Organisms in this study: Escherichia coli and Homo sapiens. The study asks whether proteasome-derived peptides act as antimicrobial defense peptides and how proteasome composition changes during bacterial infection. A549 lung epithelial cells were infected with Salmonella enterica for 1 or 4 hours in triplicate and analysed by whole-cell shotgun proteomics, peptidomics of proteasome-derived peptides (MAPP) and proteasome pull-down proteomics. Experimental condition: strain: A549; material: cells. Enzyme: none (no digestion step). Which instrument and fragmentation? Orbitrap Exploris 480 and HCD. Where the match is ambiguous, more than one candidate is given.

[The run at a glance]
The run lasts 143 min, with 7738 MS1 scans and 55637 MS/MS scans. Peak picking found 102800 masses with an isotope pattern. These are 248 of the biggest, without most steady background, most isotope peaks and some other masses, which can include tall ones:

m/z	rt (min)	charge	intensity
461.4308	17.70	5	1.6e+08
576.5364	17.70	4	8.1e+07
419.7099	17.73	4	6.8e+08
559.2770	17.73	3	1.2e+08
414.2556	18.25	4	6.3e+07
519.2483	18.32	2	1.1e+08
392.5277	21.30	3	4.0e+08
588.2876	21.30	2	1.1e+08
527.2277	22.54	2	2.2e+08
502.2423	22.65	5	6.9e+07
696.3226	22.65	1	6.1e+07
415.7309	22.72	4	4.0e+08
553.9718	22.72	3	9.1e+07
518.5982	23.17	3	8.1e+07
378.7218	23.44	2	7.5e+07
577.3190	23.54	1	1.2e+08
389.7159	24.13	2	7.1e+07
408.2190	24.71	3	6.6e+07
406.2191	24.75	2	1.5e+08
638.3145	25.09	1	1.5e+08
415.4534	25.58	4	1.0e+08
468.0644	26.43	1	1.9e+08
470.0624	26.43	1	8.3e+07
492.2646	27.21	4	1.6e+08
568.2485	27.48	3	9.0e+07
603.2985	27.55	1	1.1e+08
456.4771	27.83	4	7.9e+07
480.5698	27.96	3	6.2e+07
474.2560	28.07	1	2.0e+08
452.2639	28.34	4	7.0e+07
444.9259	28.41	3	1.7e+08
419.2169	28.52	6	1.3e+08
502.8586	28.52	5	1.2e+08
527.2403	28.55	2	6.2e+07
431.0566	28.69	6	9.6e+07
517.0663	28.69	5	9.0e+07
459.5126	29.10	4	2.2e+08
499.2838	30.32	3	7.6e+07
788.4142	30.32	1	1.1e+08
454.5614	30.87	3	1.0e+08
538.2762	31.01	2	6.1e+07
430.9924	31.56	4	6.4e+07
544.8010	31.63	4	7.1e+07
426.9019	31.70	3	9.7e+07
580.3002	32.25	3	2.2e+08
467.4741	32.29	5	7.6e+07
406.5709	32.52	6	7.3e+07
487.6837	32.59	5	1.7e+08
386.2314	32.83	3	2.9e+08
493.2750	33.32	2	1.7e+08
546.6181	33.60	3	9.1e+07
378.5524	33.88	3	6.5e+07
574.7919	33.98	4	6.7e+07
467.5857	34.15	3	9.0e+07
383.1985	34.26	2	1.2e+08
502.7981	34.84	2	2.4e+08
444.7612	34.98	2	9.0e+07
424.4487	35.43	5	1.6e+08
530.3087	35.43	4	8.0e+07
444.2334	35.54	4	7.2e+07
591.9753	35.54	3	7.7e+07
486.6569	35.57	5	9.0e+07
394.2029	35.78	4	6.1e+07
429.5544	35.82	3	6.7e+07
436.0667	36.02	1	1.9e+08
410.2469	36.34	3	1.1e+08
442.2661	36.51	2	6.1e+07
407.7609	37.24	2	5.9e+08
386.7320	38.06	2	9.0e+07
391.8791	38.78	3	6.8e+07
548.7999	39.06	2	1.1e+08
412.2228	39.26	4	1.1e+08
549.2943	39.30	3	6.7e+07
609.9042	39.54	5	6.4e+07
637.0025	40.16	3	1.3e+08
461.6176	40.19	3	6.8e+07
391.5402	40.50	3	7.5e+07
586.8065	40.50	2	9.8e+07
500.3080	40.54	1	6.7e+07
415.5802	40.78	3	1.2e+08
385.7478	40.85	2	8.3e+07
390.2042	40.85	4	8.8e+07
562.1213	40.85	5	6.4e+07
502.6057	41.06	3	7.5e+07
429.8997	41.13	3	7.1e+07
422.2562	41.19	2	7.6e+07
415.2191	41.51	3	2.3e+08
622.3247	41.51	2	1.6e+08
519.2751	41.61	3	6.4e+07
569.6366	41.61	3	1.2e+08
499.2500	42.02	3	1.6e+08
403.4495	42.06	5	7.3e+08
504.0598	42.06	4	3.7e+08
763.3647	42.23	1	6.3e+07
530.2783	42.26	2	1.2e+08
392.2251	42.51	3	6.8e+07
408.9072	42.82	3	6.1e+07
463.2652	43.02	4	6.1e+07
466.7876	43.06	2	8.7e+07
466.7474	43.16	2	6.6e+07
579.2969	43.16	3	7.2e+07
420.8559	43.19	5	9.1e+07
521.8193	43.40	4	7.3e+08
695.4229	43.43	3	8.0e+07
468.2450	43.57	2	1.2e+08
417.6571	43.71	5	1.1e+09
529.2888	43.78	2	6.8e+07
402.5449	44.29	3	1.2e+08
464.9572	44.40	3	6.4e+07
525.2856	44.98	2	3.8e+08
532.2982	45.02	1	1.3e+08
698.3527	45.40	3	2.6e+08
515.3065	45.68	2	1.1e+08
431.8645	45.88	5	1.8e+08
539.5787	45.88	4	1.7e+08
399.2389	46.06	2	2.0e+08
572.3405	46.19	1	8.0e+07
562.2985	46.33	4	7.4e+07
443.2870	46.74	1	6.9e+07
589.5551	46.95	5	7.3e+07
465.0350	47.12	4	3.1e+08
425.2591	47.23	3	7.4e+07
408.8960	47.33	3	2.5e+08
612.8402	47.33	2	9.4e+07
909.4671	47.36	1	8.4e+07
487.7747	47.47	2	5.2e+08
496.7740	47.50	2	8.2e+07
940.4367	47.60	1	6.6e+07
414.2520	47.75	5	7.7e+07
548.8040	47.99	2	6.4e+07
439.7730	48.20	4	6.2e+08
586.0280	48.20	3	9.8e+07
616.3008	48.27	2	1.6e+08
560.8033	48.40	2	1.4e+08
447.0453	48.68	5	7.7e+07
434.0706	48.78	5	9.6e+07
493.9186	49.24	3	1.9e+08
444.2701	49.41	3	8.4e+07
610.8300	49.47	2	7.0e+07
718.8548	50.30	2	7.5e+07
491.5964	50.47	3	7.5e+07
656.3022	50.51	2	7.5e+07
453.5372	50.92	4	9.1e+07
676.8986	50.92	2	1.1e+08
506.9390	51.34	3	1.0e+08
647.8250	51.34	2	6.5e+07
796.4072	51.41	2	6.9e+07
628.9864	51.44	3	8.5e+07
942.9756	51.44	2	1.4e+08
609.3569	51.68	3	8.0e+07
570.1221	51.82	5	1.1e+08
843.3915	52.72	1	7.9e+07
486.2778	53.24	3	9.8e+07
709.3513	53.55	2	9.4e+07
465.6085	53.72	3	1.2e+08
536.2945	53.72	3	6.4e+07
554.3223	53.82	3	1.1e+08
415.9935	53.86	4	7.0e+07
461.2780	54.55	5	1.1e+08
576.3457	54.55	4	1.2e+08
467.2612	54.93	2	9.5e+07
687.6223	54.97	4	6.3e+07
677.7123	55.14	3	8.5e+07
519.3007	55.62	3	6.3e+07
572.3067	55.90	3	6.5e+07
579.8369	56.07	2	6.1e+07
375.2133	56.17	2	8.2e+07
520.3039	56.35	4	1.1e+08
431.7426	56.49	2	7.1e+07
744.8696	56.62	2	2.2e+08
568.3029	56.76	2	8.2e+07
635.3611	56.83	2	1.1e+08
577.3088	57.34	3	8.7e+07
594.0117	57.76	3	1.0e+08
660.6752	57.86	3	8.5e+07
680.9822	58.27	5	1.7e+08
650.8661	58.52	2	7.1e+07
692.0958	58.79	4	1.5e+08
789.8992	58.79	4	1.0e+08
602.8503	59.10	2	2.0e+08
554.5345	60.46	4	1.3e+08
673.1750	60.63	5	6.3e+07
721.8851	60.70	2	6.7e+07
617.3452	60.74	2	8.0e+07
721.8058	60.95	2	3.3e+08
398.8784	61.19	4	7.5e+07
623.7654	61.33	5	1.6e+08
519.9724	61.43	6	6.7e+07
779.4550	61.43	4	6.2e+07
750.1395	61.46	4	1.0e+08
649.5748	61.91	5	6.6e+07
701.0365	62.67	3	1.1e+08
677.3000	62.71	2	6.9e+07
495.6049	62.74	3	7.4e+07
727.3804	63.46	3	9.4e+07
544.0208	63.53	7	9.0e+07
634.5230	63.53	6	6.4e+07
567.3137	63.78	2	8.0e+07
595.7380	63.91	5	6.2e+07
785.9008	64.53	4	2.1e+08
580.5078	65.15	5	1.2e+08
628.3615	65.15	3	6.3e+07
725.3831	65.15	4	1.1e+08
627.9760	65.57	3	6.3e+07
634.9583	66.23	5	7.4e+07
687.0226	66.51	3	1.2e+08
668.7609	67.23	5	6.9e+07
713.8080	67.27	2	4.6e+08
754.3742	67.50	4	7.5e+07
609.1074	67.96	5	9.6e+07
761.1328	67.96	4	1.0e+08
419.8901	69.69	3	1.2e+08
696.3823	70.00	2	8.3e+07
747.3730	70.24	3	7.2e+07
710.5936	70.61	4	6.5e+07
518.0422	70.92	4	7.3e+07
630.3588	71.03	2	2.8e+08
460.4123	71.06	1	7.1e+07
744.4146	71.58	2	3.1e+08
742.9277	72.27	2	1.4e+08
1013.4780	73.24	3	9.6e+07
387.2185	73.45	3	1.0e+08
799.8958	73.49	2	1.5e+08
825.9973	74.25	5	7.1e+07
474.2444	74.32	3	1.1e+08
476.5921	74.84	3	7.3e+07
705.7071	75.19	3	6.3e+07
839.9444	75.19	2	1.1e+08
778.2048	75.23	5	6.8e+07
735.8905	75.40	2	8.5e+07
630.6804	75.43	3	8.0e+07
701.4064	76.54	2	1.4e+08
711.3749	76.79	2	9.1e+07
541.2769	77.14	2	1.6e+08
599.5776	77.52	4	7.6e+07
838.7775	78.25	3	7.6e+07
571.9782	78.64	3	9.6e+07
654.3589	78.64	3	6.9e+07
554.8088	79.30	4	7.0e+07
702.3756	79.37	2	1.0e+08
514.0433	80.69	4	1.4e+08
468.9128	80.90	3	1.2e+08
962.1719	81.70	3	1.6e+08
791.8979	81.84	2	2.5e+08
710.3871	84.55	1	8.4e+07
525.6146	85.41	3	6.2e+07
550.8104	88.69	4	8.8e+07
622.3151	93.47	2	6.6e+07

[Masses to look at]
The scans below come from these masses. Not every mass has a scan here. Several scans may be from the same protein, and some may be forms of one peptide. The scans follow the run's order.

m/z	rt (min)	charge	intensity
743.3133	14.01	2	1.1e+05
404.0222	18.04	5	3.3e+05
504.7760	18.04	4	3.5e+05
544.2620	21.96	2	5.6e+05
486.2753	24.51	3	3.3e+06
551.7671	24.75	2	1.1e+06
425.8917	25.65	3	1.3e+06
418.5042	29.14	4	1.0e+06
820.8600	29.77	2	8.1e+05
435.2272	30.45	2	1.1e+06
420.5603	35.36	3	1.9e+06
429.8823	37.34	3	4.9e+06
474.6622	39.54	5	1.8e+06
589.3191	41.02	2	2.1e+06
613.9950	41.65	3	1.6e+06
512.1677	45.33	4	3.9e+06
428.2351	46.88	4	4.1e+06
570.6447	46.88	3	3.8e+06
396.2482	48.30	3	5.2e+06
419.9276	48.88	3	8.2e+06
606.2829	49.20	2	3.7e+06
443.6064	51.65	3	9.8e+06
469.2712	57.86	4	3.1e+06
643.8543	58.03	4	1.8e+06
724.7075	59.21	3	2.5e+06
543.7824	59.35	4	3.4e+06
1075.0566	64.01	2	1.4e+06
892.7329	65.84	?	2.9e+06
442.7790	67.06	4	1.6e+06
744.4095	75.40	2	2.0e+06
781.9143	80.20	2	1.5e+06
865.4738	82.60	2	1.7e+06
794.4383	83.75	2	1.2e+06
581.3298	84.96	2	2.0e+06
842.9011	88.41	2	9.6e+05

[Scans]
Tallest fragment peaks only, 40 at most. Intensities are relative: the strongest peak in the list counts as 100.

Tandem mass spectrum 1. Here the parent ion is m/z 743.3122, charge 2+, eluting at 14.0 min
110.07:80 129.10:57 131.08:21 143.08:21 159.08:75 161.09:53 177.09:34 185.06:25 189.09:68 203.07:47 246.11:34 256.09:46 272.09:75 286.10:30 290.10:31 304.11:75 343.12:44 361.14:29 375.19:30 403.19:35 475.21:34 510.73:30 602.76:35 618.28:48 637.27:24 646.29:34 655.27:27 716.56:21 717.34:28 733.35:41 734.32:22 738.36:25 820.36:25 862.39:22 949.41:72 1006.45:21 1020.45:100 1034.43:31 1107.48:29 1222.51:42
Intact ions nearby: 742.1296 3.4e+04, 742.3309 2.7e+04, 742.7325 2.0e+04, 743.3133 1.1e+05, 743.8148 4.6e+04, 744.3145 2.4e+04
Potential peptides:
- STDVKDSSEASDSAS (confidence 99%)
Explained peaks: 159.08 y(2)-H2O; 161.09 a(2); 177.09 y(2); 185.06 int DS-H2O; 189.09 b(2); 203.07 int DS; 246.11 y(3)-H2O; 272.09 int DSS-H2O; 286.10 b(3)-H2O; 290.10 int DSS; 304.11 b(3); 361.14 y(4)-H2O; 375.19 a(4); 403.19 b(4); 475.21 b(9)^2; 510.73 b(10)^2; 602.76 b(12)-H2O^2; 646.29 b(6); 655.27 b(13)^2; 820.36 b(8); 949.41 b(9); 1020.45 b(10); 1107.48 b(11); 1222.51 b(12)

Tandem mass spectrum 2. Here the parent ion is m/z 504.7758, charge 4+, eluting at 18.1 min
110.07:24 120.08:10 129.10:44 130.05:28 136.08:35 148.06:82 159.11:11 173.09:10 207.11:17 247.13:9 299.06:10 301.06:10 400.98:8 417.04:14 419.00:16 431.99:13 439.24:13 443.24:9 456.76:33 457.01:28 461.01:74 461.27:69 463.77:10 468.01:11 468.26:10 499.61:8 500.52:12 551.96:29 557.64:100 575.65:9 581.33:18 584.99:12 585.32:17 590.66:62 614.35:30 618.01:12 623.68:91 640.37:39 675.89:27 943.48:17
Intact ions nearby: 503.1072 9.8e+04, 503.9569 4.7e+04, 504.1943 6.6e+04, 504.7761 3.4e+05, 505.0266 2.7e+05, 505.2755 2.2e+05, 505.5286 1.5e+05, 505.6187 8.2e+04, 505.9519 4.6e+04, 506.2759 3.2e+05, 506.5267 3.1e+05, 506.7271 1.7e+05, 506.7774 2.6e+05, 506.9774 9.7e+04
Potential peptides:
- KARLEETDRRTAKDVVE (confidence 90%)
Explained peaks: 130.05 y(1)-H2O; 148.06 y(1); 247.13 y(2); 500.52 prec-NH3^4; 557.64 b(14)^3; 590.66 b(15)^3; 623.68 b(16)^3; 943.48 b(8)

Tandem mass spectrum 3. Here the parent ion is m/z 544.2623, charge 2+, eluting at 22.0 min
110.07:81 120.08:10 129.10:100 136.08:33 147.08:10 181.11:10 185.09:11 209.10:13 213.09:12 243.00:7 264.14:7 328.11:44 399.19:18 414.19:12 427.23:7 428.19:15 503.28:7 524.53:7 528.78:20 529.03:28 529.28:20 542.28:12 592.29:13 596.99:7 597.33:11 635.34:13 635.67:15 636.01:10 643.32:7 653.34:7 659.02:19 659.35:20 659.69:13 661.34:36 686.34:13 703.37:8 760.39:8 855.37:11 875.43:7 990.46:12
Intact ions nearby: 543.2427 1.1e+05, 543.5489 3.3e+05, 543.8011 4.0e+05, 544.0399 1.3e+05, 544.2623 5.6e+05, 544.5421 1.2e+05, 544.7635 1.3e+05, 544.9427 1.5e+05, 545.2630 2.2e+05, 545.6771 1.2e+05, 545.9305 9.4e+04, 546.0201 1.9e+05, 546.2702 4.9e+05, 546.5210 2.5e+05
Potential peptides:
- PDDVPHGHIT (confidence 99%)
Explained peaks: 110.07 imm(H); 185.09 a(2); 213.09 b(2); 328.11 b(3); 427.23 y(4); 428.19 b(8)^2; 542.28 int PHGHI; 661.34 y(6); 855.37 b(8); 875.43 y(8); 990.46 y(9)

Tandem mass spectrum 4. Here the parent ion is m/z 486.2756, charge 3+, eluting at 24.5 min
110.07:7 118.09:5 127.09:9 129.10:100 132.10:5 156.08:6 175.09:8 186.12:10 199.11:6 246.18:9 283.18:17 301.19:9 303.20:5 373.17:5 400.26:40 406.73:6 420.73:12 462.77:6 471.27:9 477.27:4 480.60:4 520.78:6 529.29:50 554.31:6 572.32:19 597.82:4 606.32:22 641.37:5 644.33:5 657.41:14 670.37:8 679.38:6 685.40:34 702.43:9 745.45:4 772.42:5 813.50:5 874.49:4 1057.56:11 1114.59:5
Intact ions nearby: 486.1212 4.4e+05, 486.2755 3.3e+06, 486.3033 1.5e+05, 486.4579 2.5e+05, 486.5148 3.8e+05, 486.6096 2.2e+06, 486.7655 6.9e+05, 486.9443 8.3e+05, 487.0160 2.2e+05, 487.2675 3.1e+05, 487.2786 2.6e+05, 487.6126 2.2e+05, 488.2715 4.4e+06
Potential peptides:
- NRTVTLKEDPGKV (confidence 99%)
Explained peaks: 118.09 y(1); 186.12 int GK; 246.18 y(2); 283.18 int PGK; 303.20 y(3); 373.17 int KED; 400.26 y(4); 462.77 b(8)-H2O^2; 471.27 b(4); 480.60 prec-NH3^3; 520.78 b(9)-NH3^2; 529.29 b(9)^2; 554.31 b(5)-H2O; 572.32 b(5); 606.32 b(11)^2; 644.33 y(6); 657.41 a(6); 670.37 b(12)^2; 685.40 b(6); 772.42 y(7); 813.50 b(7); 1057.56 b(9)

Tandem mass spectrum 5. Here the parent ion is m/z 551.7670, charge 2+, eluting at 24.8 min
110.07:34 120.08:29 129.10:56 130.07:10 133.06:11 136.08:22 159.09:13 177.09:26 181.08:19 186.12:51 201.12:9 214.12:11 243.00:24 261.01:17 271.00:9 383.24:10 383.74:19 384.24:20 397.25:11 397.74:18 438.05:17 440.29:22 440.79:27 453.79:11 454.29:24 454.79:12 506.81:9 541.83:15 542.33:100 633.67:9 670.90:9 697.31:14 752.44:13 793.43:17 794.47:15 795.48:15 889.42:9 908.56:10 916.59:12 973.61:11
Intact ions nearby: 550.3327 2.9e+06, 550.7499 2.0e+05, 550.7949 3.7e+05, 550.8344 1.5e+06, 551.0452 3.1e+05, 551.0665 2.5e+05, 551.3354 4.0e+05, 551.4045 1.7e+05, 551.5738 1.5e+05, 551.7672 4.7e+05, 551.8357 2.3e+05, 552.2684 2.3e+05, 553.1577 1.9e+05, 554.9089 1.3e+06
Potential peptides: not identified

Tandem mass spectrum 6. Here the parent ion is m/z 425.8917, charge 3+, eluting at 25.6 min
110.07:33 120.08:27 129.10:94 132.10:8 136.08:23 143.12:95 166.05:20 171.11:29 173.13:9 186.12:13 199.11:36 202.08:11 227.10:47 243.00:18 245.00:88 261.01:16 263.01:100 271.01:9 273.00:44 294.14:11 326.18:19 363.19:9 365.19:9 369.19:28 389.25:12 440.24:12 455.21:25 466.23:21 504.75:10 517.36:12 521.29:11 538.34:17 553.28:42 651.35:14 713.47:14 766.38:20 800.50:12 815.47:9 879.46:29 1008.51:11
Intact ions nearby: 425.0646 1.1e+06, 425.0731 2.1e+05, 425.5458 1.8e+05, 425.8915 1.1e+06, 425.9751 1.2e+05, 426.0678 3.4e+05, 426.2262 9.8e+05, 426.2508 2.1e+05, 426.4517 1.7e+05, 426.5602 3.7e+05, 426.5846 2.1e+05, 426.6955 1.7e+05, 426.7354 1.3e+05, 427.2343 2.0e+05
Potential peptides:
- AVPELDGKTAKM[Oxidation] (confidence 99%)
Explained peaks: 143.12 a(2); 166.05 y(1); 171.11 b(2); 326.18 y(6)^2; 365.19 y(3); 369.19 y(10)^3; 440.24 y(8)^2; 455.21 int PELD; 466.23 y(4); 504.75 y(9)^2; 521.29 y(10)-CH4SO^2; 553.28 y(10)^2; 651.35 y(6); 766.38 y(7); 879.46 y(8); 1008.51 y(9)

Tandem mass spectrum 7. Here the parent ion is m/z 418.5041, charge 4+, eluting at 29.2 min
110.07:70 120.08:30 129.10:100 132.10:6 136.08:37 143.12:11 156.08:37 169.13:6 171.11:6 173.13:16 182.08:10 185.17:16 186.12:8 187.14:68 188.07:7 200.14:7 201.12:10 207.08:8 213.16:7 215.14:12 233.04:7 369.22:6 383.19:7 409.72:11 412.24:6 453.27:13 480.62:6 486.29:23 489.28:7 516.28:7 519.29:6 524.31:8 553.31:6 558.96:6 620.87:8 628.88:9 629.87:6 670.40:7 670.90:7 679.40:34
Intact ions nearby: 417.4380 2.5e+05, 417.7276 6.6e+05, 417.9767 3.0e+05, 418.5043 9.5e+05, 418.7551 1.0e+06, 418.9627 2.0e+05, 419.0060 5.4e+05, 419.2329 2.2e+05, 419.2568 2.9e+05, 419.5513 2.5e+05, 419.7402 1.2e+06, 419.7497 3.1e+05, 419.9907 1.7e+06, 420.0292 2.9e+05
Potential peptides:
- TLVTDKVKKHFQKV (confidence 60%)
Explained peaks: 110.07 imm(H); 120.08 imm(F); 173.13 int VT-CO; 185.17 int LV-CO; 187.14 a(2); 201.12 int VT; 213.16 int LV; 215.14 b(2); 453.27 y(11)^3; 486.29 y(12)^3; 628.88 y(10)^2; 670.40 y(11)-H2O^2; 670.90 y(11)-H2O^2 M+1; 679.40 y(11)^2

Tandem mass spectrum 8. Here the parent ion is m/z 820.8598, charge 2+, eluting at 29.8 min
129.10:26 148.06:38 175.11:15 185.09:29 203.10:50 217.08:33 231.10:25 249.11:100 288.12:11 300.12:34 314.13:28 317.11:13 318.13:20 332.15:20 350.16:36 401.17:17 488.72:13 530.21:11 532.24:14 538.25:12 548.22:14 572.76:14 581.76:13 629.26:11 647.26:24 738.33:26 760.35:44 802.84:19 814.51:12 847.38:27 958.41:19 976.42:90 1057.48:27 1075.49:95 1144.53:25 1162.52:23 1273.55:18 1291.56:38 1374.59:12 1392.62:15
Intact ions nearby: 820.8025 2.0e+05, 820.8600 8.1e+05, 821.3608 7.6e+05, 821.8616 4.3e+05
Potential peptides:
- SGGDSKDLSEVSETTE (confidence 99%)
Explained peaks: 148.06 y(1); 175.11 int TT-CO; 185.09 int TT-H2O; 203.10 int TT; 217.08 int SE; 231.10 y(2)-H2O; 249.11 y(2); 300.12 int SET-H2O; 317.11 b(4); 318.13 int SET; 332.15 y(3)-H2O; 350.16 y(3); 488.72 b(10)^2; 532.24 b(6); 538.25 b(11)^2; 548.22 y(5)-H2O; 572.76 b(12)-H2O^2; 581.76 b(12)^2; 629.26 b(7)-H2O; 647.26 b(7); 738.33 b(15)-H2O^2; 760.35 b(8); 847.38 b(9); 958.41 b(10)-H2O; 976.42 b(10); 1057.48 b(11)-H2O; 1075.49 b(11); 1162.52 b(12); 1273.55 b(13)-H2O; 1291.56 b(13); 1374.59 b(14)-H2O; 1392.62 b(14)

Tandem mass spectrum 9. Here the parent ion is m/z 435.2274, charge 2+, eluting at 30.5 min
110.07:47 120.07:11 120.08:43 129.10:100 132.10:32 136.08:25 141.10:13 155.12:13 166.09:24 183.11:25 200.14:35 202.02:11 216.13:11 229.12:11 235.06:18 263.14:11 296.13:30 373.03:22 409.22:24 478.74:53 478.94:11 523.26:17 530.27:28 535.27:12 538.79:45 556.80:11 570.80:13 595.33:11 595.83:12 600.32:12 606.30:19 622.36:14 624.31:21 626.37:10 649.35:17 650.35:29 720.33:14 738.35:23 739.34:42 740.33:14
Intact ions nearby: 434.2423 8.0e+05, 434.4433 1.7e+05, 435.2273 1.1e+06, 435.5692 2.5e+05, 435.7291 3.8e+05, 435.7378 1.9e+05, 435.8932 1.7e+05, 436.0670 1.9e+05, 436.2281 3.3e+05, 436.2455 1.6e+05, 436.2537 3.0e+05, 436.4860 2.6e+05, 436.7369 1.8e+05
Potential peptides:
- GTHLGGTNL (confidence 99%)
Explained peaks: 110.07 imm(H); 132.10 y(1); 229.12 y(2)-NH3; 296.13 b(3); 409.22 b(4); 523.26 b(6); 606.30 b(7)-H2O; 624.31 b(7); 738.35 b(8)

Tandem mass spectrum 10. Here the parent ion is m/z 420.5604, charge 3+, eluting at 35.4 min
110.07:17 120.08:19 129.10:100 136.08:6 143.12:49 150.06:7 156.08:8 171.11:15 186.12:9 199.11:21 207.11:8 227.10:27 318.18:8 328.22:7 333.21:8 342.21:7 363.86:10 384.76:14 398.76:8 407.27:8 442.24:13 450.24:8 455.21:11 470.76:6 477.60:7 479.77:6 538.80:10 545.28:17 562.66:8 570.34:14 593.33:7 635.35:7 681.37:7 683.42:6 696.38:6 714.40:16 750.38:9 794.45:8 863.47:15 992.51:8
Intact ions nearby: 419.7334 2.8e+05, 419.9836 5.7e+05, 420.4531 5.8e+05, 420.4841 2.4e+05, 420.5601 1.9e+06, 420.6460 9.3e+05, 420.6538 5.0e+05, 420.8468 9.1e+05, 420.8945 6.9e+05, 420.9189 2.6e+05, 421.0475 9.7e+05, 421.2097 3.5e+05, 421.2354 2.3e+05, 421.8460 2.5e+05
Against scan 6, this peptide measures about 15.99 Da lighter. Shared peaks include that scan's b(2). Moved by the same mass, divided by the ion's charge: that scan's y(1) to 150.06, y(4) to 450.24, y(6) to 635.35, y(6)^2 to 318.18, y(7) to 750.38.
Potential peptides:
- AVPELDGKTAKM (confidence 99%)
Explained peaks: 143.12 a(2); 150.06 y(1); 171.11 b(2); 318.18 y(6)^2; 363.86 y(10)^3; 450.24 y(4); 545.28 y(10)^2; 635.35 y(6); 750.38 y(7); 863.47 y(8); 992.51 y(9)

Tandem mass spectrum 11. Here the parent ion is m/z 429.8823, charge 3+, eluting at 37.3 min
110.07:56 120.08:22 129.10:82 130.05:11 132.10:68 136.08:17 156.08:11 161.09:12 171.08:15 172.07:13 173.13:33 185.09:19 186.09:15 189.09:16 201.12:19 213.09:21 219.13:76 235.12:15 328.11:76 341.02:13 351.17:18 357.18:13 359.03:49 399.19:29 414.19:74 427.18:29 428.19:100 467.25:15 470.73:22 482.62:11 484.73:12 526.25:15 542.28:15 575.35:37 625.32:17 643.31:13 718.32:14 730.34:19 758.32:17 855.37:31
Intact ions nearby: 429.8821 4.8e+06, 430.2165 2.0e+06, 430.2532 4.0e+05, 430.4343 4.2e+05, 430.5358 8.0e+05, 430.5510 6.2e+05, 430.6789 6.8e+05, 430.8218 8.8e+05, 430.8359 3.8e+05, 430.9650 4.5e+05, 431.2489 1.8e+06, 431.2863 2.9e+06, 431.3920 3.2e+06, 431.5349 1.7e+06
Compared with scan 3, the neutral mass is about 200.12 Da heavier. Shared peaks include scan 3's b(2), b(3), b(8) and b(8)^2.
Potential peptides:
- PDDVPHGHITSL (confidence 99%)
Explained peaks: 110.07 imm(H); 132.10 y(1); 161.09 int TS-CO; 171.08 int TS-H2O; 185.09 a(2); 189.09 int TS; 201.12 y(2)-H2O; 213.09 b(2); 219.13 y(2); 235.12 int PH; 328.11 b(3); 399.19 a(4); 427.18 b(4); 428.19 b(8)^2; 484.73 b(9)^2; 526.25 b(10)-H2O^2; 542.28 int PHGHI; 718.32 b(7); 855.37 b(8)

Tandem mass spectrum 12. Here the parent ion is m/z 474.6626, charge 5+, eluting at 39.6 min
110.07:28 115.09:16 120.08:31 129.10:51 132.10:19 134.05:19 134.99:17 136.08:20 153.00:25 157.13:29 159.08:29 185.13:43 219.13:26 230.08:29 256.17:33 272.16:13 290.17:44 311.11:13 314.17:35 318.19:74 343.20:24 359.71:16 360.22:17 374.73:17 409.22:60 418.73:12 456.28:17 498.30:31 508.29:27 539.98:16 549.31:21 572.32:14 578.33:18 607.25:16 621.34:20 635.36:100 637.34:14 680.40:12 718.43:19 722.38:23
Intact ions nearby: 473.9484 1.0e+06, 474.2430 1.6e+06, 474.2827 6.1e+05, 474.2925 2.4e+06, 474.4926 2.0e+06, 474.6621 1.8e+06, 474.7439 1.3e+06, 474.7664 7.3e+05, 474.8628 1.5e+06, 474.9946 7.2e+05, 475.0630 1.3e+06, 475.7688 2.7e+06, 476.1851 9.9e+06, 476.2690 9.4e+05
Potential peptides:
- ANFRIEKKIGRGQFSEVYRA (confidence 60%)
Explained peaks: 120.08 imm(F); 136.08 imm(Y); 409.22 y(3); 508.29 y(4); 549.31 b(14)^3; 578.33 b(15)^3; 621.34 b(16)^3; 637.34 y(5)

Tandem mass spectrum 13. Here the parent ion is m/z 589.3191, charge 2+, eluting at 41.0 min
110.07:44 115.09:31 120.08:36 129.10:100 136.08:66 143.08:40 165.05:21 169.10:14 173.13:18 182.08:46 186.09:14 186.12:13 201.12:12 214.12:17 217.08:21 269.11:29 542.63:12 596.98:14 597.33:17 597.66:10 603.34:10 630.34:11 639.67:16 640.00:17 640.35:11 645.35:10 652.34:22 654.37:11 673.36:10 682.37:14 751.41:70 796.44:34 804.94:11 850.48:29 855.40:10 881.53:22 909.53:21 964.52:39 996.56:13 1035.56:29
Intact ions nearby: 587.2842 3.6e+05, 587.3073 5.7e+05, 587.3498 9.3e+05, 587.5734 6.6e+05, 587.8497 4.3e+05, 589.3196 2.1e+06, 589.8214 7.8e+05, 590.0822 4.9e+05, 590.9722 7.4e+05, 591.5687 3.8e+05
Potential peptides:
- AAANVVRNISY (confidence 99%)
Explained peaks: 115.09 a(2); 136.08 imm(Y); 143.08 b(2); 173.13 int IS-CO; 182.08 y(1); 186.09 int AN; 186.12 a(3); 201.12 int IS; 214.12 b(3); 269.11 y(2); 652.34 y(5); 751.41 y(6); 796.44 b(8); 850.48 y(7); 881.53 a(9); 909.53 b(9); 964.52 y(8); 996.56 b(10); 1035.56 y(9)

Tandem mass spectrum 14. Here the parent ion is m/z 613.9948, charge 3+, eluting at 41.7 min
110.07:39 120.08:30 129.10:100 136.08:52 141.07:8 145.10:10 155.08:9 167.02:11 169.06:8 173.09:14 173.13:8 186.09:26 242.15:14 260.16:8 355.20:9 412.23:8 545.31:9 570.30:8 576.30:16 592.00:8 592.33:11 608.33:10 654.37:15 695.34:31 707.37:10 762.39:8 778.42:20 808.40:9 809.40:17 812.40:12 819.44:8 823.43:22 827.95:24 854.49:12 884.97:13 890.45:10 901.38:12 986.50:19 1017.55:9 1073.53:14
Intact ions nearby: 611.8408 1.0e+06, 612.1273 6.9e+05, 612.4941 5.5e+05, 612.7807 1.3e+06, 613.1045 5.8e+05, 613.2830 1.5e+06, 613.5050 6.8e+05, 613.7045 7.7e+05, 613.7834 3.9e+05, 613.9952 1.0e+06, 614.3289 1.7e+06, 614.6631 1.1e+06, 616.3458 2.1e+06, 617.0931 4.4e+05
Potential peptides:
- ANVVRNISYKYREDL (confidence 99%)
Explained peaks: 136.08 imm(Y); 169.06 b(2)-NH3; 186.09 b(2); 412.23 y(6)^2; 608.33 prec-NH3^3; 654.37 b(6); 695.34 y(5); 778.42 y(12)^2; 819.44 y(13)-NH3^2; 823.43 y(6); 827.95 y(13)^2; 854.49 b(8); 884.97 y(14)^2; 986.50 y(7); 1017.55 b(9); 1073.53 y(8)

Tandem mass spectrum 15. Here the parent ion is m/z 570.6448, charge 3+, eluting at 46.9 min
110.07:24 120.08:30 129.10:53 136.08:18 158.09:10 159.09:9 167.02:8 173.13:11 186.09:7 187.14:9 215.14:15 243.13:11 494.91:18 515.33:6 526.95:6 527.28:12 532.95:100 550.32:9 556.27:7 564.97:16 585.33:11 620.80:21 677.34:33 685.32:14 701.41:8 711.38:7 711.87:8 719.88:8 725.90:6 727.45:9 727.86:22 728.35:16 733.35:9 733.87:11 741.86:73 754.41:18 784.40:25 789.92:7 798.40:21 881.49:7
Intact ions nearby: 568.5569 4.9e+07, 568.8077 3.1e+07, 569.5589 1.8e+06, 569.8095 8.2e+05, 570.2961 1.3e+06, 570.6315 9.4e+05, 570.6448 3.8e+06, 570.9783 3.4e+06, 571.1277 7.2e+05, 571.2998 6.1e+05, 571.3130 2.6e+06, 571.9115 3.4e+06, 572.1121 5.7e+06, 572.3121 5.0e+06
Potential peptides:
- NAGPRDRELWVQRL (confidence 90%)
Explained peaks: 158.09 a(2); 159.09 imm(W); 186.09 b(2); 515.33 y(4); 550.32 y(8)^2; 564.97 prec-NH3^3; 701.41 y(5); 711.87 b(12)^2; 725.90 y(11)-NH3^2; 754.41 y(12)-NH3^2; 789.92 b(13)^2

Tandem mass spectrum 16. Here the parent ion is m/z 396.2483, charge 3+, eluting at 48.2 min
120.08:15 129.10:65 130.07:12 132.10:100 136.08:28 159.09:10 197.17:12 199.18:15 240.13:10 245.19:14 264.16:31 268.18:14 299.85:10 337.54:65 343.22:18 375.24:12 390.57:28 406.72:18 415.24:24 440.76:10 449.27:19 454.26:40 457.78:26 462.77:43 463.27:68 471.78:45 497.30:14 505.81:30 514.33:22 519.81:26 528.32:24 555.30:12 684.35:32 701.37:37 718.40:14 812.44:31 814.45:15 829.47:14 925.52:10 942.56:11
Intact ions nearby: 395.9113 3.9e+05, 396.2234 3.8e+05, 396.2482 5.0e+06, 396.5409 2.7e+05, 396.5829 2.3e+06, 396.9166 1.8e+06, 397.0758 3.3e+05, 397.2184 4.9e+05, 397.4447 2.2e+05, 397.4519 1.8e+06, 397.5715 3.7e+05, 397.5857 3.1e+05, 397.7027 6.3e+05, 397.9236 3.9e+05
Potential peptides:
- KRTWEKLLL (confidence 99%)
Explained peaks: 132.10 y(1); 159.09 imm(W); 245.19 y(2); 268.18 b(2)-NH3; 390.57 prec-NH3^3; 406.72 b(6)-NH3^2; 415.24 b(6)^2; 462.77 b(7)-H2O^2; 463.27 b(7)-NH3^2; 471.78 b(7)^2; 519.81 b(8)-NH3^2; 528.32 b(8)^2; 684.35 b(5)-NH3; 701.37 b(5); 812.44 b(6)-NH3; 829.47 b(6); 925.52 b(7)-NH3; 942.56 b(7)

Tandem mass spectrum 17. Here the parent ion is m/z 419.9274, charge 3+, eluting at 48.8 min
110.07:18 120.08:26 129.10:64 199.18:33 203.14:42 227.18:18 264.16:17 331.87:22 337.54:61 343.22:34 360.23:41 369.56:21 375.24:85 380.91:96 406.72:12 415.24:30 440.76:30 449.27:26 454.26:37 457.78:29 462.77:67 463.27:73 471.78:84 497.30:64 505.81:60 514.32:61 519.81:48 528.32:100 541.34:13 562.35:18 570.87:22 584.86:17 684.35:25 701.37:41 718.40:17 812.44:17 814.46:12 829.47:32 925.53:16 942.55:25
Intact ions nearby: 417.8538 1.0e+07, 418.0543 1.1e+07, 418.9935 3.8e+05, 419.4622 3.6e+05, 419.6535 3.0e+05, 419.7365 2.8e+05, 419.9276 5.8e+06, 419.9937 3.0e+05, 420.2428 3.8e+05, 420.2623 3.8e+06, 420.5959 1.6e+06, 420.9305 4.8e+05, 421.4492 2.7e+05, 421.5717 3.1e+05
Against scan 16, this peptide measures about 71.04 Da heavier. Recurring here: scan 16's b(5), b(6), b(6)^2, b(7), b(7)^2 and b(8)^2. Moved by the same mass: scan 16's y(1) to 203.14 (y(2) here).
Potential peptides:
- KRTWEKLLLA (confidence 95%)
Explained peaks: 199.18 int LL-CO; 203.14 y(2); 227.18 int LL; 406.72 b(6)-NH3^2; 415.24 b(6)^2; 462.77 b(7)-H2O^2; 463.27 b(7)-NH3^2; 471.78 b(7)^2; 519.81 b(8)-NH3^2; 528.32 b(8)^2; 584.86 b(9)^2; 684.35 b(5)-NH3; 701.37 b(5); 812.44 b(6)-NH3; 829.47 b(6); 925.53 b(7)-NH3; 942.55 b(7)

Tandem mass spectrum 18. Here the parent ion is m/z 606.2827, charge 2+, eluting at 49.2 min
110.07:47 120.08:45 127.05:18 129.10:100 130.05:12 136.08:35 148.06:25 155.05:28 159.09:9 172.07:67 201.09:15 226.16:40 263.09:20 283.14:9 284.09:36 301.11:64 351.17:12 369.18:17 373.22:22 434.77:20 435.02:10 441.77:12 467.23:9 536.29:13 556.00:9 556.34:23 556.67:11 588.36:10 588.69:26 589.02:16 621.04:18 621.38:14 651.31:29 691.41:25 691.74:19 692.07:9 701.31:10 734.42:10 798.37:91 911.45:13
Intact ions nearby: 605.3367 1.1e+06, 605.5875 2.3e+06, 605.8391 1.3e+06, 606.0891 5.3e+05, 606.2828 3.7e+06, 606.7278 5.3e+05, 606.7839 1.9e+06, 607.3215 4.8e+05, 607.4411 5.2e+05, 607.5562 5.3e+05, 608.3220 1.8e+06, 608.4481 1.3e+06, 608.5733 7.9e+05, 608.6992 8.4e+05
Potential peptides:
- GNELPKFYDE (confidence 99%)
Explained peaks: 120.08 imm(F); 130.05 y(1)-H2O; 136.08 imm(Y); 148.06 y(1); 155.05 b(2)-NH3; 172.07 b(2); 226.16 int PK; 263.09 y(2); 284.09 b(3)-NH3; 301.11 b(3); 373.22 int PKF; 536.29 int PKFY; 651.31 int PKFYD; 701.31 y(5); 798.37 y(6); 911.45 y(7)

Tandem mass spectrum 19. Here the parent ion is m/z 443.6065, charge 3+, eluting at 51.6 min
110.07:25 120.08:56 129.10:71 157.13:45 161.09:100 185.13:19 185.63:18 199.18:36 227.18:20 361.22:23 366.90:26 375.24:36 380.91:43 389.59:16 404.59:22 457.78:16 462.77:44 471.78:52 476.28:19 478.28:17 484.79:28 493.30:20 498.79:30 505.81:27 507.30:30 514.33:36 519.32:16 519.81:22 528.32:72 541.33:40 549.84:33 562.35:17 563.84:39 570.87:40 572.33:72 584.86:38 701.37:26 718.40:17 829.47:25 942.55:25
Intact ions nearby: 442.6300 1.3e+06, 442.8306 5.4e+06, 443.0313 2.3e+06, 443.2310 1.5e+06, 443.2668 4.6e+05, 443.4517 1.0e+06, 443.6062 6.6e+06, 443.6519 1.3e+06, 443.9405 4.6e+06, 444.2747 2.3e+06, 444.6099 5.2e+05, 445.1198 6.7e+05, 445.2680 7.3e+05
Relative to scan 17, this peptide measures about 71.04 Da heavier. The peaks in common include scan 17's b(5), b(6), b(7), b(7)^2, b(8)^2 and b(9)^2.
Potential peptides:
- KRTWEKLLLAA (confidence 99%)
Explained peaks: 161.09 y(2); 462.77 b(7)-H2O^2; 471.78 b(7)^2; 519.32 b(8)-H2O^2; 519.81 b(8)-NH3^2; 528.32 b(8)^2; 572.33 b(4); 584.86 b(9)^2; 701.37 b(5); 829.47 b(6); 942.55 b(7)

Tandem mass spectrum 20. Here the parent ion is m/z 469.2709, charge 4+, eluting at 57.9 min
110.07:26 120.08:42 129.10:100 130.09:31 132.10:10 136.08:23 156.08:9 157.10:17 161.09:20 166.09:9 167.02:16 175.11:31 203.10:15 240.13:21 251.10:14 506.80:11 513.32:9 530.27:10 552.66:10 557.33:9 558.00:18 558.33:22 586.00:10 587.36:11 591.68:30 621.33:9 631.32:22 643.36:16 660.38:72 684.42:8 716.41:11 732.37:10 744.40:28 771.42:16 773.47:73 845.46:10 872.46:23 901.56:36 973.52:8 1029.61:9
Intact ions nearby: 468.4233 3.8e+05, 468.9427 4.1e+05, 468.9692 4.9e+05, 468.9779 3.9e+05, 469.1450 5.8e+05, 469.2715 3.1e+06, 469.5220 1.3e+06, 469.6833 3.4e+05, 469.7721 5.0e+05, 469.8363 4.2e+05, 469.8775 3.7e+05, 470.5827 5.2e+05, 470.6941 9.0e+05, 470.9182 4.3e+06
Potential peptides:
- TTERPFIQKLFRPVAA (confidence 99%)
Explained peaks: 120.08 imm(F); 161.09 y(2); 175.11 a(2); 203.10 b(2); 506.80 y(9)-NH3^2; 513.32 y(5); 530.27 int ERPF; 558.00 y(14)^3; 558.33 y(14)^3 M+1; 591.68 y(15)^3; 643.36 y(6)-NH3; 660.38 y(6); 732.37 b(6); 773.47 y(7); 845.46 b(7); 901.56 y(8); 973.52 b(8); 1029.61 y(9)

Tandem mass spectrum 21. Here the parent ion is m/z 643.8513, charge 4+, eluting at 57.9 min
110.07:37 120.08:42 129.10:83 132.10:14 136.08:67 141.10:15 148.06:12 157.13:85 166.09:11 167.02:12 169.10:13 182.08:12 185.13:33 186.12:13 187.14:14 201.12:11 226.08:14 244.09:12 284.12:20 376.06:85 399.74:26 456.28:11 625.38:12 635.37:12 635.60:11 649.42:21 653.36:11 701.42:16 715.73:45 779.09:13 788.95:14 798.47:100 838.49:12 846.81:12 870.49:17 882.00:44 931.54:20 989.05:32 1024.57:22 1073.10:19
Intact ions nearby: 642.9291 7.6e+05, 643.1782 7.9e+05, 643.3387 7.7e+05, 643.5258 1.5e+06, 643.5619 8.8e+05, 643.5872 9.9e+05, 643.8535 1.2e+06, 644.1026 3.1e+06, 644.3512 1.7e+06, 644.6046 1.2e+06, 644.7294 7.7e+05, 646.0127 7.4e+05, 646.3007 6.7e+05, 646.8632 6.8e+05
Potential peptides:
- AIENPADVSVISSRNTGQRAVLKF (confidence 90%)
Explained peaks: 120.08 imm(F); 157.13 a(2); 166.09 y(1); 185.13 b(2); 284.12 int PAD; 715.73 y(20)^3; 788.95 y(14)^2; 838.49 y(15)^2; 882.00 y(16)^2; 931.54 y(17)^2; 989.05 y(18)^2; 1024.57 y(19)^2; 1073.10 y(20)^2

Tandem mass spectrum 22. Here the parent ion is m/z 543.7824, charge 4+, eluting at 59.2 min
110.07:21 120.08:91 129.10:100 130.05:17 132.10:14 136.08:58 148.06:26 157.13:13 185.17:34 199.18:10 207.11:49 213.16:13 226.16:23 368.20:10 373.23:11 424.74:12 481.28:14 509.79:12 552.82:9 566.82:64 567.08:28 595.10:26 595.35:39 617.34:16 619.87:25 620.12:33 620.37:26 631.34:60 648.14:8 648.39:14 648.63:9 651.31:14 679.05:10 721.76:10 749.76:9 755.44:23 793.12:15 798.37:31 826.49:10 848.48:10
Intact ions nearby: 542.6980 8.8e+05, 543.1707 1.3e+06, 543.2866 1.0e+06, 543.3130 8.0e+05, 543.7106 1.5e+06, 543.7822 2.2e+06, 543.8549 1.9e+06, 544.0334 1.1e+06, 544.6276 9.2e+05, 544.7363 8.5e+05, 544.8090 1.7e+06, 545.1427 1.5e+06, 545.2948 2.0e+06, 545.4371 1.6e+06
Potential peptides:
- AGVDHRVILGNELPKFYDE (confidence 90%)
Explained peaks: 110.07 imm(H); 120.08 imm(F); 130.05 y(1)-H2O; 136.08 imm(Y); 148.06 y(1); 185.17 int VI-CO; 213.16 int VI; 226.16 int PK; 368.20 b(7)^2; 373.23 int PKF; 424.74 b(8)^2; 481.28 b(9)^2; 509.79 b(10)^2; 566.82 b(11)^2; 631.34 b(12)^2; 651.31 int PKFYD; 798.37 y(6); 848.48 b(8)

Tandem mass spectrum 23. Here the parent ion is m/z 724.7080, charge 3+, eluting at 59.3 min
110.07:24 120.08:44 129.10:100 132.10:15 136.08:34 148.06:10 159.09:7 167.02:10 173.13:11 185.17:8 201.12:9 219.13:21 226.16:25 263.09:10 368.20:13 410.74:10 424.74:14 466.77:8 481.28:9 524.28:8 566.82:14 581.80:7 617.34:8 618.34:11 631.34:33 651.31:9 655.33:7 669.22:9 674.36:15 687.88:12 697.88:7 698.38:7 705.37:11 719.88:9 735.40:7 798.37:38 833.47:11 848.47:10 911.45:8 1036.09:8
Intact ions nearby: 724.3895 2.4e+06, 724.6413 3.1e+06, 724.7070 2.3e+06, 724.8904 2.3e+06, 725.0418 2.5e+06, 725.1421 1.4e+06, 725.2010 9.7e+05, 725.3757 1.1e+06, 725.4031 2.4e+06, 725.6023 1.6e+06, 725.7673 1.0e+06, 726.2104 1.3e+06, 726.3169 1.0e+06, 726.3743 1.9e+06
Same neutral mass as scan 22, in a different charge state and at about the same time. The peaks in common include scan 22's b(7)^2, b(8), b(8)^2, b(9)^2, b(11)^2, b(12)^2, y(1) and y(6).
Potential peptides:
- AGVDHRVILGNELPKFYDE (confidence 90%)
Explained peaks: 110.07 imm(H); 120.08 imm(F); 136.08 imm(Y); 148.06 y(1); 226.16 int PK; 263.09 y(2); 368.20 b(7)^2; 424.74 b(8)^2; 481.28 b(9)^2; 566.82 b(11)^2; 631.34 b(12)^2; 651.31 int PKFYD; 687.88 b(13)^2; 735.40 b(7); 798.37 y(6); 848.47 b(8); 911.45 y(7)

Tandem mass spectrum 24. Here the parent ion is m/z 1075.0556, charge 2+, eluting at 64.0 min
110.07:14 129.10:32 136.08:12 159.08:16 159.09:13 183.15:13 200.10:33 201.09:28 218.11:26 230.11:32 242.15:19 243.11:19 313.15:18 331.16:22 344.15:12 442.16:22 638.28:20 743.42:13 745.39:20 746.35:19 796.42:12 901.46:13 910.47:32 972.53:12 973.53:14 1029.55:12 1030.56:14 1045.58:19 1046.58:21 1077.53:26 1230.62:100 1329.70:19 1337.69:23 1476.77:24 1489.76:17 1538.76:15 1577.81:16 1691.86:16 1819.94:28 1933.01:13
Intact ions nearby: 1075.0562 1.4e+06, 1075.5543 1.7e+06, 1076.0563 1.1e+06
Potential peptides:
- TGATPIAGRFTPGTFTNQIQA (confidence 90%)
Explained peaks: 159.08 b(2); 200.10 y(2)-H2O; 201.09 y(2)-NH3; 218.11 y(2); 230.11 b(3); 313.15 b(4)-H2O; 331.16 b(4); 972.53 b(10); 973.53 b(10) M+1

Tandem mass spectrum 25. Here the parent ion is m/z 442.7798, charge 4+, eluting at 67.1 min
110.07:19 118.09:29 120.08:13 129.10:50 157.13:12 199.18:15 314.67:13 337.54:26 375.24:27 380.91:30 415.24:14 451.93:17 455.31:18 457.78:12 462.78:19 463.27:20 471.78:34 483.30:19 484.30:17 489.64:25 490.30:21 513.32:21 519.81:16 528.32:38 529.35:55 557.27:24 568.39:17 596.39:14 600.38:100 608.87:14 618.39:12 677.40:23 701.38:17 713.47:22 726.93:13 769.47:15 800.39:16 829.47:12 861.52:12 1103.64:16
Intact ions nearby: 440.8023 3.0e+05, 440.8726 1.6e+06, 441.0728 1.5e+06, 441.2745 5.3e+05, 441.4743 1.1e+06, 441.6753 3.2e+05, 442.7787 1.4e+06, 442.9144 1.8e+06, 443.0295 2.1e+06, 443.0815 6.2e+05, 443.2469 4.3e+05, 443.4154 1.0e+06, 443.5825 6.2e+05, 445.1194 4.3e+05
Relative to scan 19, the neutral mass is about 439.29 Da heavier. The peaks in common include scan 19's b(5), b(6), b(7)^2 and b(8)^2. Shifted by that mass: scan 19's y(2) to 600.38 (y(6) here).
Potential peptides:
- KRTWEKLLLAARAIV (confidence 99%)
Explained peaks: 118.09 y(1); 415.24 b(6)^2; 462.78 b(7)-H2O^2; 463.27 b(7)-NH3^2; 471.78 b(7)^2; 489.64 b(12)^3; 513.32 b(13)^3; 519.81 b(8)-NH3^2; 528.32 b(8)^2; 529.35 y(5); 600.38 y(6); 701.38 b(5); 713.47 y(7); 769.47 b(13)^2; 829.47 b(6)

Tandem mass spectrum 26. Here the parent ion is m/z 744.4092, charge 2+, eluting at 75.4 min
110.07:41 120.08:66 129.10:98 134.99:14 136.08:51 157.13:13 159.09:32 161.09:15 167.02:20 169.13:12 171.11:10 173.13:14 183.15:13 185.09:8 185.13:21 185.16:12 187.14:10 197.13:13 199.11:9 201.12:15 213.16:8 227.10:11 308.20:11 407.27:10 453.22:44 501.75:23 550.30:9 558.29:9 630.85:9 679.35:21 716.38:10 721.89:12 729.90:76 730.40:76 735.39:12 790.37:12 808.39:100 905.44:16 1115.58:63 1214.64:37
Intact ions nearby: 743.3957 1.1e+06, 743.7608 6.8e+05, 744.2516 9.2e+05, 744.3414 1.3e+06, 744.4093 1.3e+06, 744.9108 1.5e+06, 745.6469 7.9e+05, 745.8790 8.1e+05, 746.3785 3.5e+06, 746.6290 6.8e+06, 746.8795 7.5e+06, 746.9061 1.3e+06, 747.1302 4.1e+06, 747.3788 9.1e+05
Potential peptides:
- HGIELEEPPLVLAA (confidence 99%)
Explained peaks: 110.07 imm(H); 161.09 y(2); 407.27 int PPLV; 453.22 b(8)^2; 501.75 b(9)^2; 550.30 b(5); 558.29 b(10)^2; 790.37 b(7)-H2O; 808.39 b(7); 905.44 b(8); 1115.58 b(10); 1214.64 b(11)

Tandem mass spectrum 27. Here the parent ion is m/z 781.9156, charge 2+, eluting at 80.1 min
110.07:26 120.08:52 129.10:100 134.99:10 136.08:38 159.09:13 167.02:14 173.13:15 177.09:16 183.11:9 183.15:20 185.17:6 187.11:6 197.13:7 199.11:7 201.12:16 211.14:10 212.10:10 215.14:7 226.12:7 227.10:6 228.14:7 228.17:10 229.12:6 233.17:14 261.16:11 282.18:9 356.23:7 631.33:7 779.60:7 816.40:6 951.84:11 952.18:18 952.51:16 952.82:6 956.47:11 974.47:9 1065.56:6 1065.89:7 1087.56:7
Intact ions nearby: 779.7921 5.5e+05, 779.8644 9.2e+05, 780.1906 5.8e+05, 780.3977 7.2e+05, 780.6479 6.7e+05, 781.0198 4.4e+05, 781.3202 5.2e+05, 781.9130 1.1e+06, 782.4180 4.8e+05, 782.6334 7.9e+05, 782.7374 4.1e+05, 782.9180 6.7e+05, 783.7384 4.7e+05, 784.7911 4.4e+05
Potential peptides: unassigned

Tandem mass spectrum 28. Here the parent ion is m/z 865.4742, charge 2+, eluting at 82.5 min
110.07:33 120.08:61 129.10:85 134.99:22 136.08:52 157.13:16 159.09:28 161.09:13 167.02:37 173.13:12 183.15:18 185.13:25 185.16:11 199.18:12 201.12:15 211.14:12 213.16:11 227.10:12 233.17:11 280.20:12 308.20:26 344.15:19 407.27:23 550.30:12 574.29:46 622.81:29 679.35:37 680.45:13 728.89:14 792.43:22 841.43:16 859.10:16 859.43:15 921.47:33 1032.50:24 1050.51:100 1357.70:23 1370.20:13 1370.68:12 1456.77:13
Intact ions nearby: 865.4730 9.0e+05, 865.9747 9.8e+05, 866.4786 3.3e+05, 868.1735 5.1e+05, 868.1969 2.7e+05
Against scan 26, the neutral mass is about 242.13 Da heavier. The peaks in common include scan 26's y(2). Shifted by that mass, divided by the ion's charge: scan 26's b(5) to 792.43 (b(7) here), b(7) to 1050.51 (b(9) here), b(8)^2 to 574.29 (b(10)^2 here), b(9)^2 to 622.81 (b(11)^2 here), b(10) to 1357.70 (b(12) here).
Potential peptides:
- ELHGIELEEPPLVLAA (confidence 99%)
Explained peaks: 110.07 imm(H); 161.09 y(2); 308.20 int PPL; 407.27 int PPLV; 550.30 b(5); 574.29 b(10)^2; 622.81 b(11)^2; 679.35 b(6); 728.89 b(13)^2; 792.43 b(7); 921.47 b(8); 1032.50 b(9)-H2O; 1050.51 b(9); 1357.70 b(12); 1456.77 b(13)

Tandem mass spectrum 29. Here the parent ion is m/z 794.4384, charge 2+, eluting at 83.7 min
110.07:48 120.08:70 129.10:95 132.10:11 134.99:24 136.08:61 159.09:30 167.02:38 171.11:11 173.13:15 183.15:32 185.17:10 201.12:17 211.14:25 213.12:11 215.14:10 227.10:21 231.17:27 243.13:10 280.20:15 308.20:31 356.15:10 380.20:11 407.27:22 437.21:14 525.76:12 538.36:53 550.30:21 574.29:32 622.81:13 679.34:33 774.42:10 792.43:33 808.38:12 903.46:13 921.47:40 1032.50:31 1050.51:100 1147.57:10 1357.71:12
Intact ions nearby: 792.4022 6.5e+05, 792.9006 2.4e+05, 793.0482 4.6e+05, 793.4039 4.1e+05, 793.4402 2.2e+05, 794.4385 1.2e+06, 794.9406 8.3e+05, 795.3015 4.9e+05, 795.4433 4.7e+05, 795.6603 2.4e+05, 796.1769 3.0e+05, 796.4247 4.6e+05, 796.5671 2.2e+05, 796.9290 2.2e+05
Against scan 28, the neutral mass is about 142.07 Da lighter. Recurring here: scan 28's b(5), b(6), b(7), b(8), b(9), b(10)^2, b(11)^2 and b(12).
Potential peptides:
- ELHGIELEEPPLVL (confidence 99%)
Explained peaks: 110.07 imm(H); 132.10 y(1); 171.11 int GI; 183.15 int PL-CO; 211.14 int PL; 215.14 a(2); 227.10 int EP; 231.17 y(2); 243.13 b(2); 308.20 int PPL; 356.15 int EEP; 380.20 b(3); 407.27 int PPLV; 437.21 b(4); 525.76 b(9)^2; 538.36 y(5); 550.30 b(5); 574.29 b(10)^2; 622.81 b(11)^2; 679.34 b(6); 774.42 b(7)-H2O; 792.43 b(7); 903.46 b(8)-H2O; 921.47 b(8); 1032.50 b(9)-H2O; 1050.51 b(9); 1147.57 b(10); 1357.71 b(12)

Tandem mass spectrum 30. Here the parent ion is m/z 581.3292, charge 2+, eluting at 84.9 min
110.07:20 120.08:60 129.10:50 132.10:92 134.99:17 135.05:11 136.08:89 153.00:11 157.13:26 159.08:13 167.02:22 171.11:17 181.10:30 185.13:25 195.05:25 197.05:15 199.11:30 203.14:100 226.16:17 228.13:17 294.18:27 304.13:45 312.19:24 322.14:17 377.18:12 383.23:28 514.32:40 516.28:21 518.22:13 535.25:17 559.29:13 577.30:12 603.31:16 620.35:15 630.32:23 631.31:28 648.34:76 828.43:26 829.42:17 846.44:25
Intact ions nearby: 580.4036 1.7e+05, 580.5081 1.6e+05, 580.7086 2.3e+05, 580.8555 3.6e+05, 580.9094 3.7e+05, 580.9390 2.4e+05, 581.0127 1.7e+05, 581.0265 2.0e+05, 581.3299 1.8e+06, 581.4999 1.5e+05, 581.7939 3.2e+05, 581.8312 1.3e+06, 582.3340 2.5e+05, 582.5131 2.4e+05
Potential peptides:
- ASYVNLPTIAL (confidence 99%)
Explained peaks: 132.10 y(1); 136.08 imm(Y); 159.08 b(2); 171.11 int PT-CO; 181.10 int PT-H2O; 185.13 y(2)-H2O; 199.11 int PT; 203.14 y(2); 228.13 int NL; 294.18 int LPT-H2O; 304.13 b(3)-H2O; 312.19 int LPT; 322.14 b(3); 377.18 int YVN; 383.23 int PTIA; 514.32 y(5); 518.22 b(5)-NH3; 535.25 b(5); 620.35 a(6); 630.32 b(6)-H2O; 631.31 b(6)-NH3; 648.34 b(6); 828.43 b(8)-H2O; 846.44 b(8)

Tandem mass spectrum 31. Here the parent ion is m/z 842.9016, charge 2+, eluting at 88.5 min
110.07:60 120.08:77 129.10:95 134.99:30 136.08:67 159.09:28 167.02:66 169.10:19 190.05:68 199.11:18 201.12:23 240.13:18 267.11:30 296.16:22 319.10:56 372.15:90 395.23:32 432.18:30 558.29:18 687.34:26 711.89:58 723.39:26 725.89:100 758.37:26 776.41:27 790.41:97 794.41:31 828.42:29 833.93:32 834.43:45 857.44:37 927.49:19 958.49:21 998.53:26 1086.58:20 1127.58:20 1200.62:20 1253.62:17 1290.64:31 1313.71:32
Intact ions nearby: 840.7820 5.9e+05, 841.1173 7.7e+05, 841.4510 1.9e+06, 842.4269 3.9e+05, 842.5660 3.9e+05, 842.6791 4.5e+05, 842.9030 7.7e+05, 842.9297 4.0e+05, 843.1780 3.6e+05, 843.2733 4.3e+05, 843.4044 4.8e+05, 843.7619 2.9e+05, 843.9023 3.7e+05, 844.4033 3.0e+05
Potential peptides:
- [Acetyl]-M[Oxidation]ELSESVQKGFQML (confidence 90%)
Explained peaks: 120.08 imm(F); 190.05 b(1); 319.10 b(2); 432.18 b(3); 723.39 y(6); 834.43 y(7)-NH3; 1253.62 y(11)

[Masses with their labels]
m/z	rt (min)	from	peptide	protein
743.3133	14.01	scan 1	STDVKDSSEASDSAS	NAA10
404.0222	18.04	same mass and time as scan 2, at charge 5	KARLEETDRRTAKDVVE	QARS1
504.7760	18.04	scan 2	KARLEETDRRTAKDVVE	QARS1
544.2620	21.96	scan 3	PDDVPHGHIT	NAA10 (or a close relative)
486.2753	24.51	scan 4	NRTVTLKEDPGKV	QARS1
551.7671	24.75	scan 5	not assigned	-
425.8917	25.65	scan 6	AVPELDGKTAKM[Oxidation]	UFC1
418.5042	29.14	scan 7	TLVTDKVKKHFQKV (uncertain)	ATG5, if the peptide is right
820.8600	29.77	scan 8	SGGDSKDLSEVSETTE	NAA10
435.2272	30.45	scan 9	GTHLGGTNL	RPSA2 (or a close relative)
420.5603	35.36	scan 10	AVPELDGKTAKM	UFC1
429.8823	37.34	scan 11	PDDVPHGHITSL	NAA10 (or a close relative)
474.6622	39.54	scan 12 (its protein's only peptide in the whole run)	ANFRIEKKIGRGQFSEVYRA (uncertain)	NEK7, if the peptide is right (rests on one peptide)
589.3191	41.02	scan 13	AAANVVRNISY	PSMB9
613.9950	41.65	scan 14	ANVVRNISYKYREDL	PSMB9
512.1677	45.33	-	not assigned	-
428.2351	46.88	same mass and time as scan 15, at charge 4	NAGPRDRELWVQRL	UFC1
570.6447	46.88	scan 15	NAGPRDRELWVQRL	UFC1
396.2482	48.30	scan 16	KRTWEKLLL	RPSA2 (or a close relative)
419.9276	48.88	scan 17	KRTWEKLLLA	RPSA2 (or a close relative)
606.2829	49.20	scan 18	GNELPKFYDE	PSMB9
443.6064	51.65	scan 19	KRTWEKLLLAA	RPSA2 (or a close relative)
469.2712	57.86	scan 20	TTERPFIQKLFRPVAA	ATG5
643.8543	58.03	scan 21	AIENPADVSVISSRNTGQRAVLKF	RPSA2 (or a close relative)
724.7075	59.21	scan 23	AGVDHRVILGNELPKFYDE	PSMB9
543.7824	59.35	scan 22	AGVDHRVILGNELPKFYDE	PSMB9
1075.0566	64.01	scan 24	TGATPIAGRFTPGTFTNQIQA	RPSA2 (or a close relative)
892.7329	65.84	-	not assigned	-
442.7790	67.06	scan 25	KRTWEKLLLAARAIV	RPSA2 (or a close relative)
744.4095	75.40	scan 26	HGIELEEPPLVLAA	PSMB9
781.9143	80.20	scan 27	not assigned	-
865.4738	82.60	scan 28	ELHGIELEEPPLVLAA	PSMB9
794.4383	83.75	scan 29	ELHGIELEEPPLVL	PSMB9
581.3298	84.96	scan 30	ASYVNLPTIAL	RPSA2 (or a close relative)
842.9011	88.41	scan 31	[Acetyl]-M[Oxidation]ELSESVQKGFQML	COMMD3

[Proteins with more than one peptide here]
- Scans 1, 3, 8 and 11: 4 peptides of N-alpha-acetyltransferase 10 (NAA10, P41227). These scans cover residues 64-75 and 205-235 of its 235 residues. 2 of the peptides could also come from a close relative.
- Scans 2 and 4: 2 peptides of Glutamine--tRNA ligase (QARS1, P47897). These scans cover residues 193-209 and 763-775 of its 775 residues.
- Scans 6, 10 and 15: 2 peptides of Ubiquitin-fold modifier-conjugating enzyme 1 (UFC1, Q9Y3C8). These scans cover residues 19-32 and 98-109 of its 167 residues.
- Scans 9, 16, 17, 19, 21, 24, 25 and 30: 8 peptides of Small ribosomal subunit protein uS2B (RPSA2, A0A8I5KQE6). These scans cover residues 22-30, 52-90, 94-114 and 137-147 of its 295 residues. Each could also come from a close relative.
- Scans 13, 14, 18, 22, 23, 26, 28 and 29: 7 peptides of Proteasome subunit beta type-9 (PSMB9, P28065). These scans cover residues 84-114 and 201-219 of its 219 residues.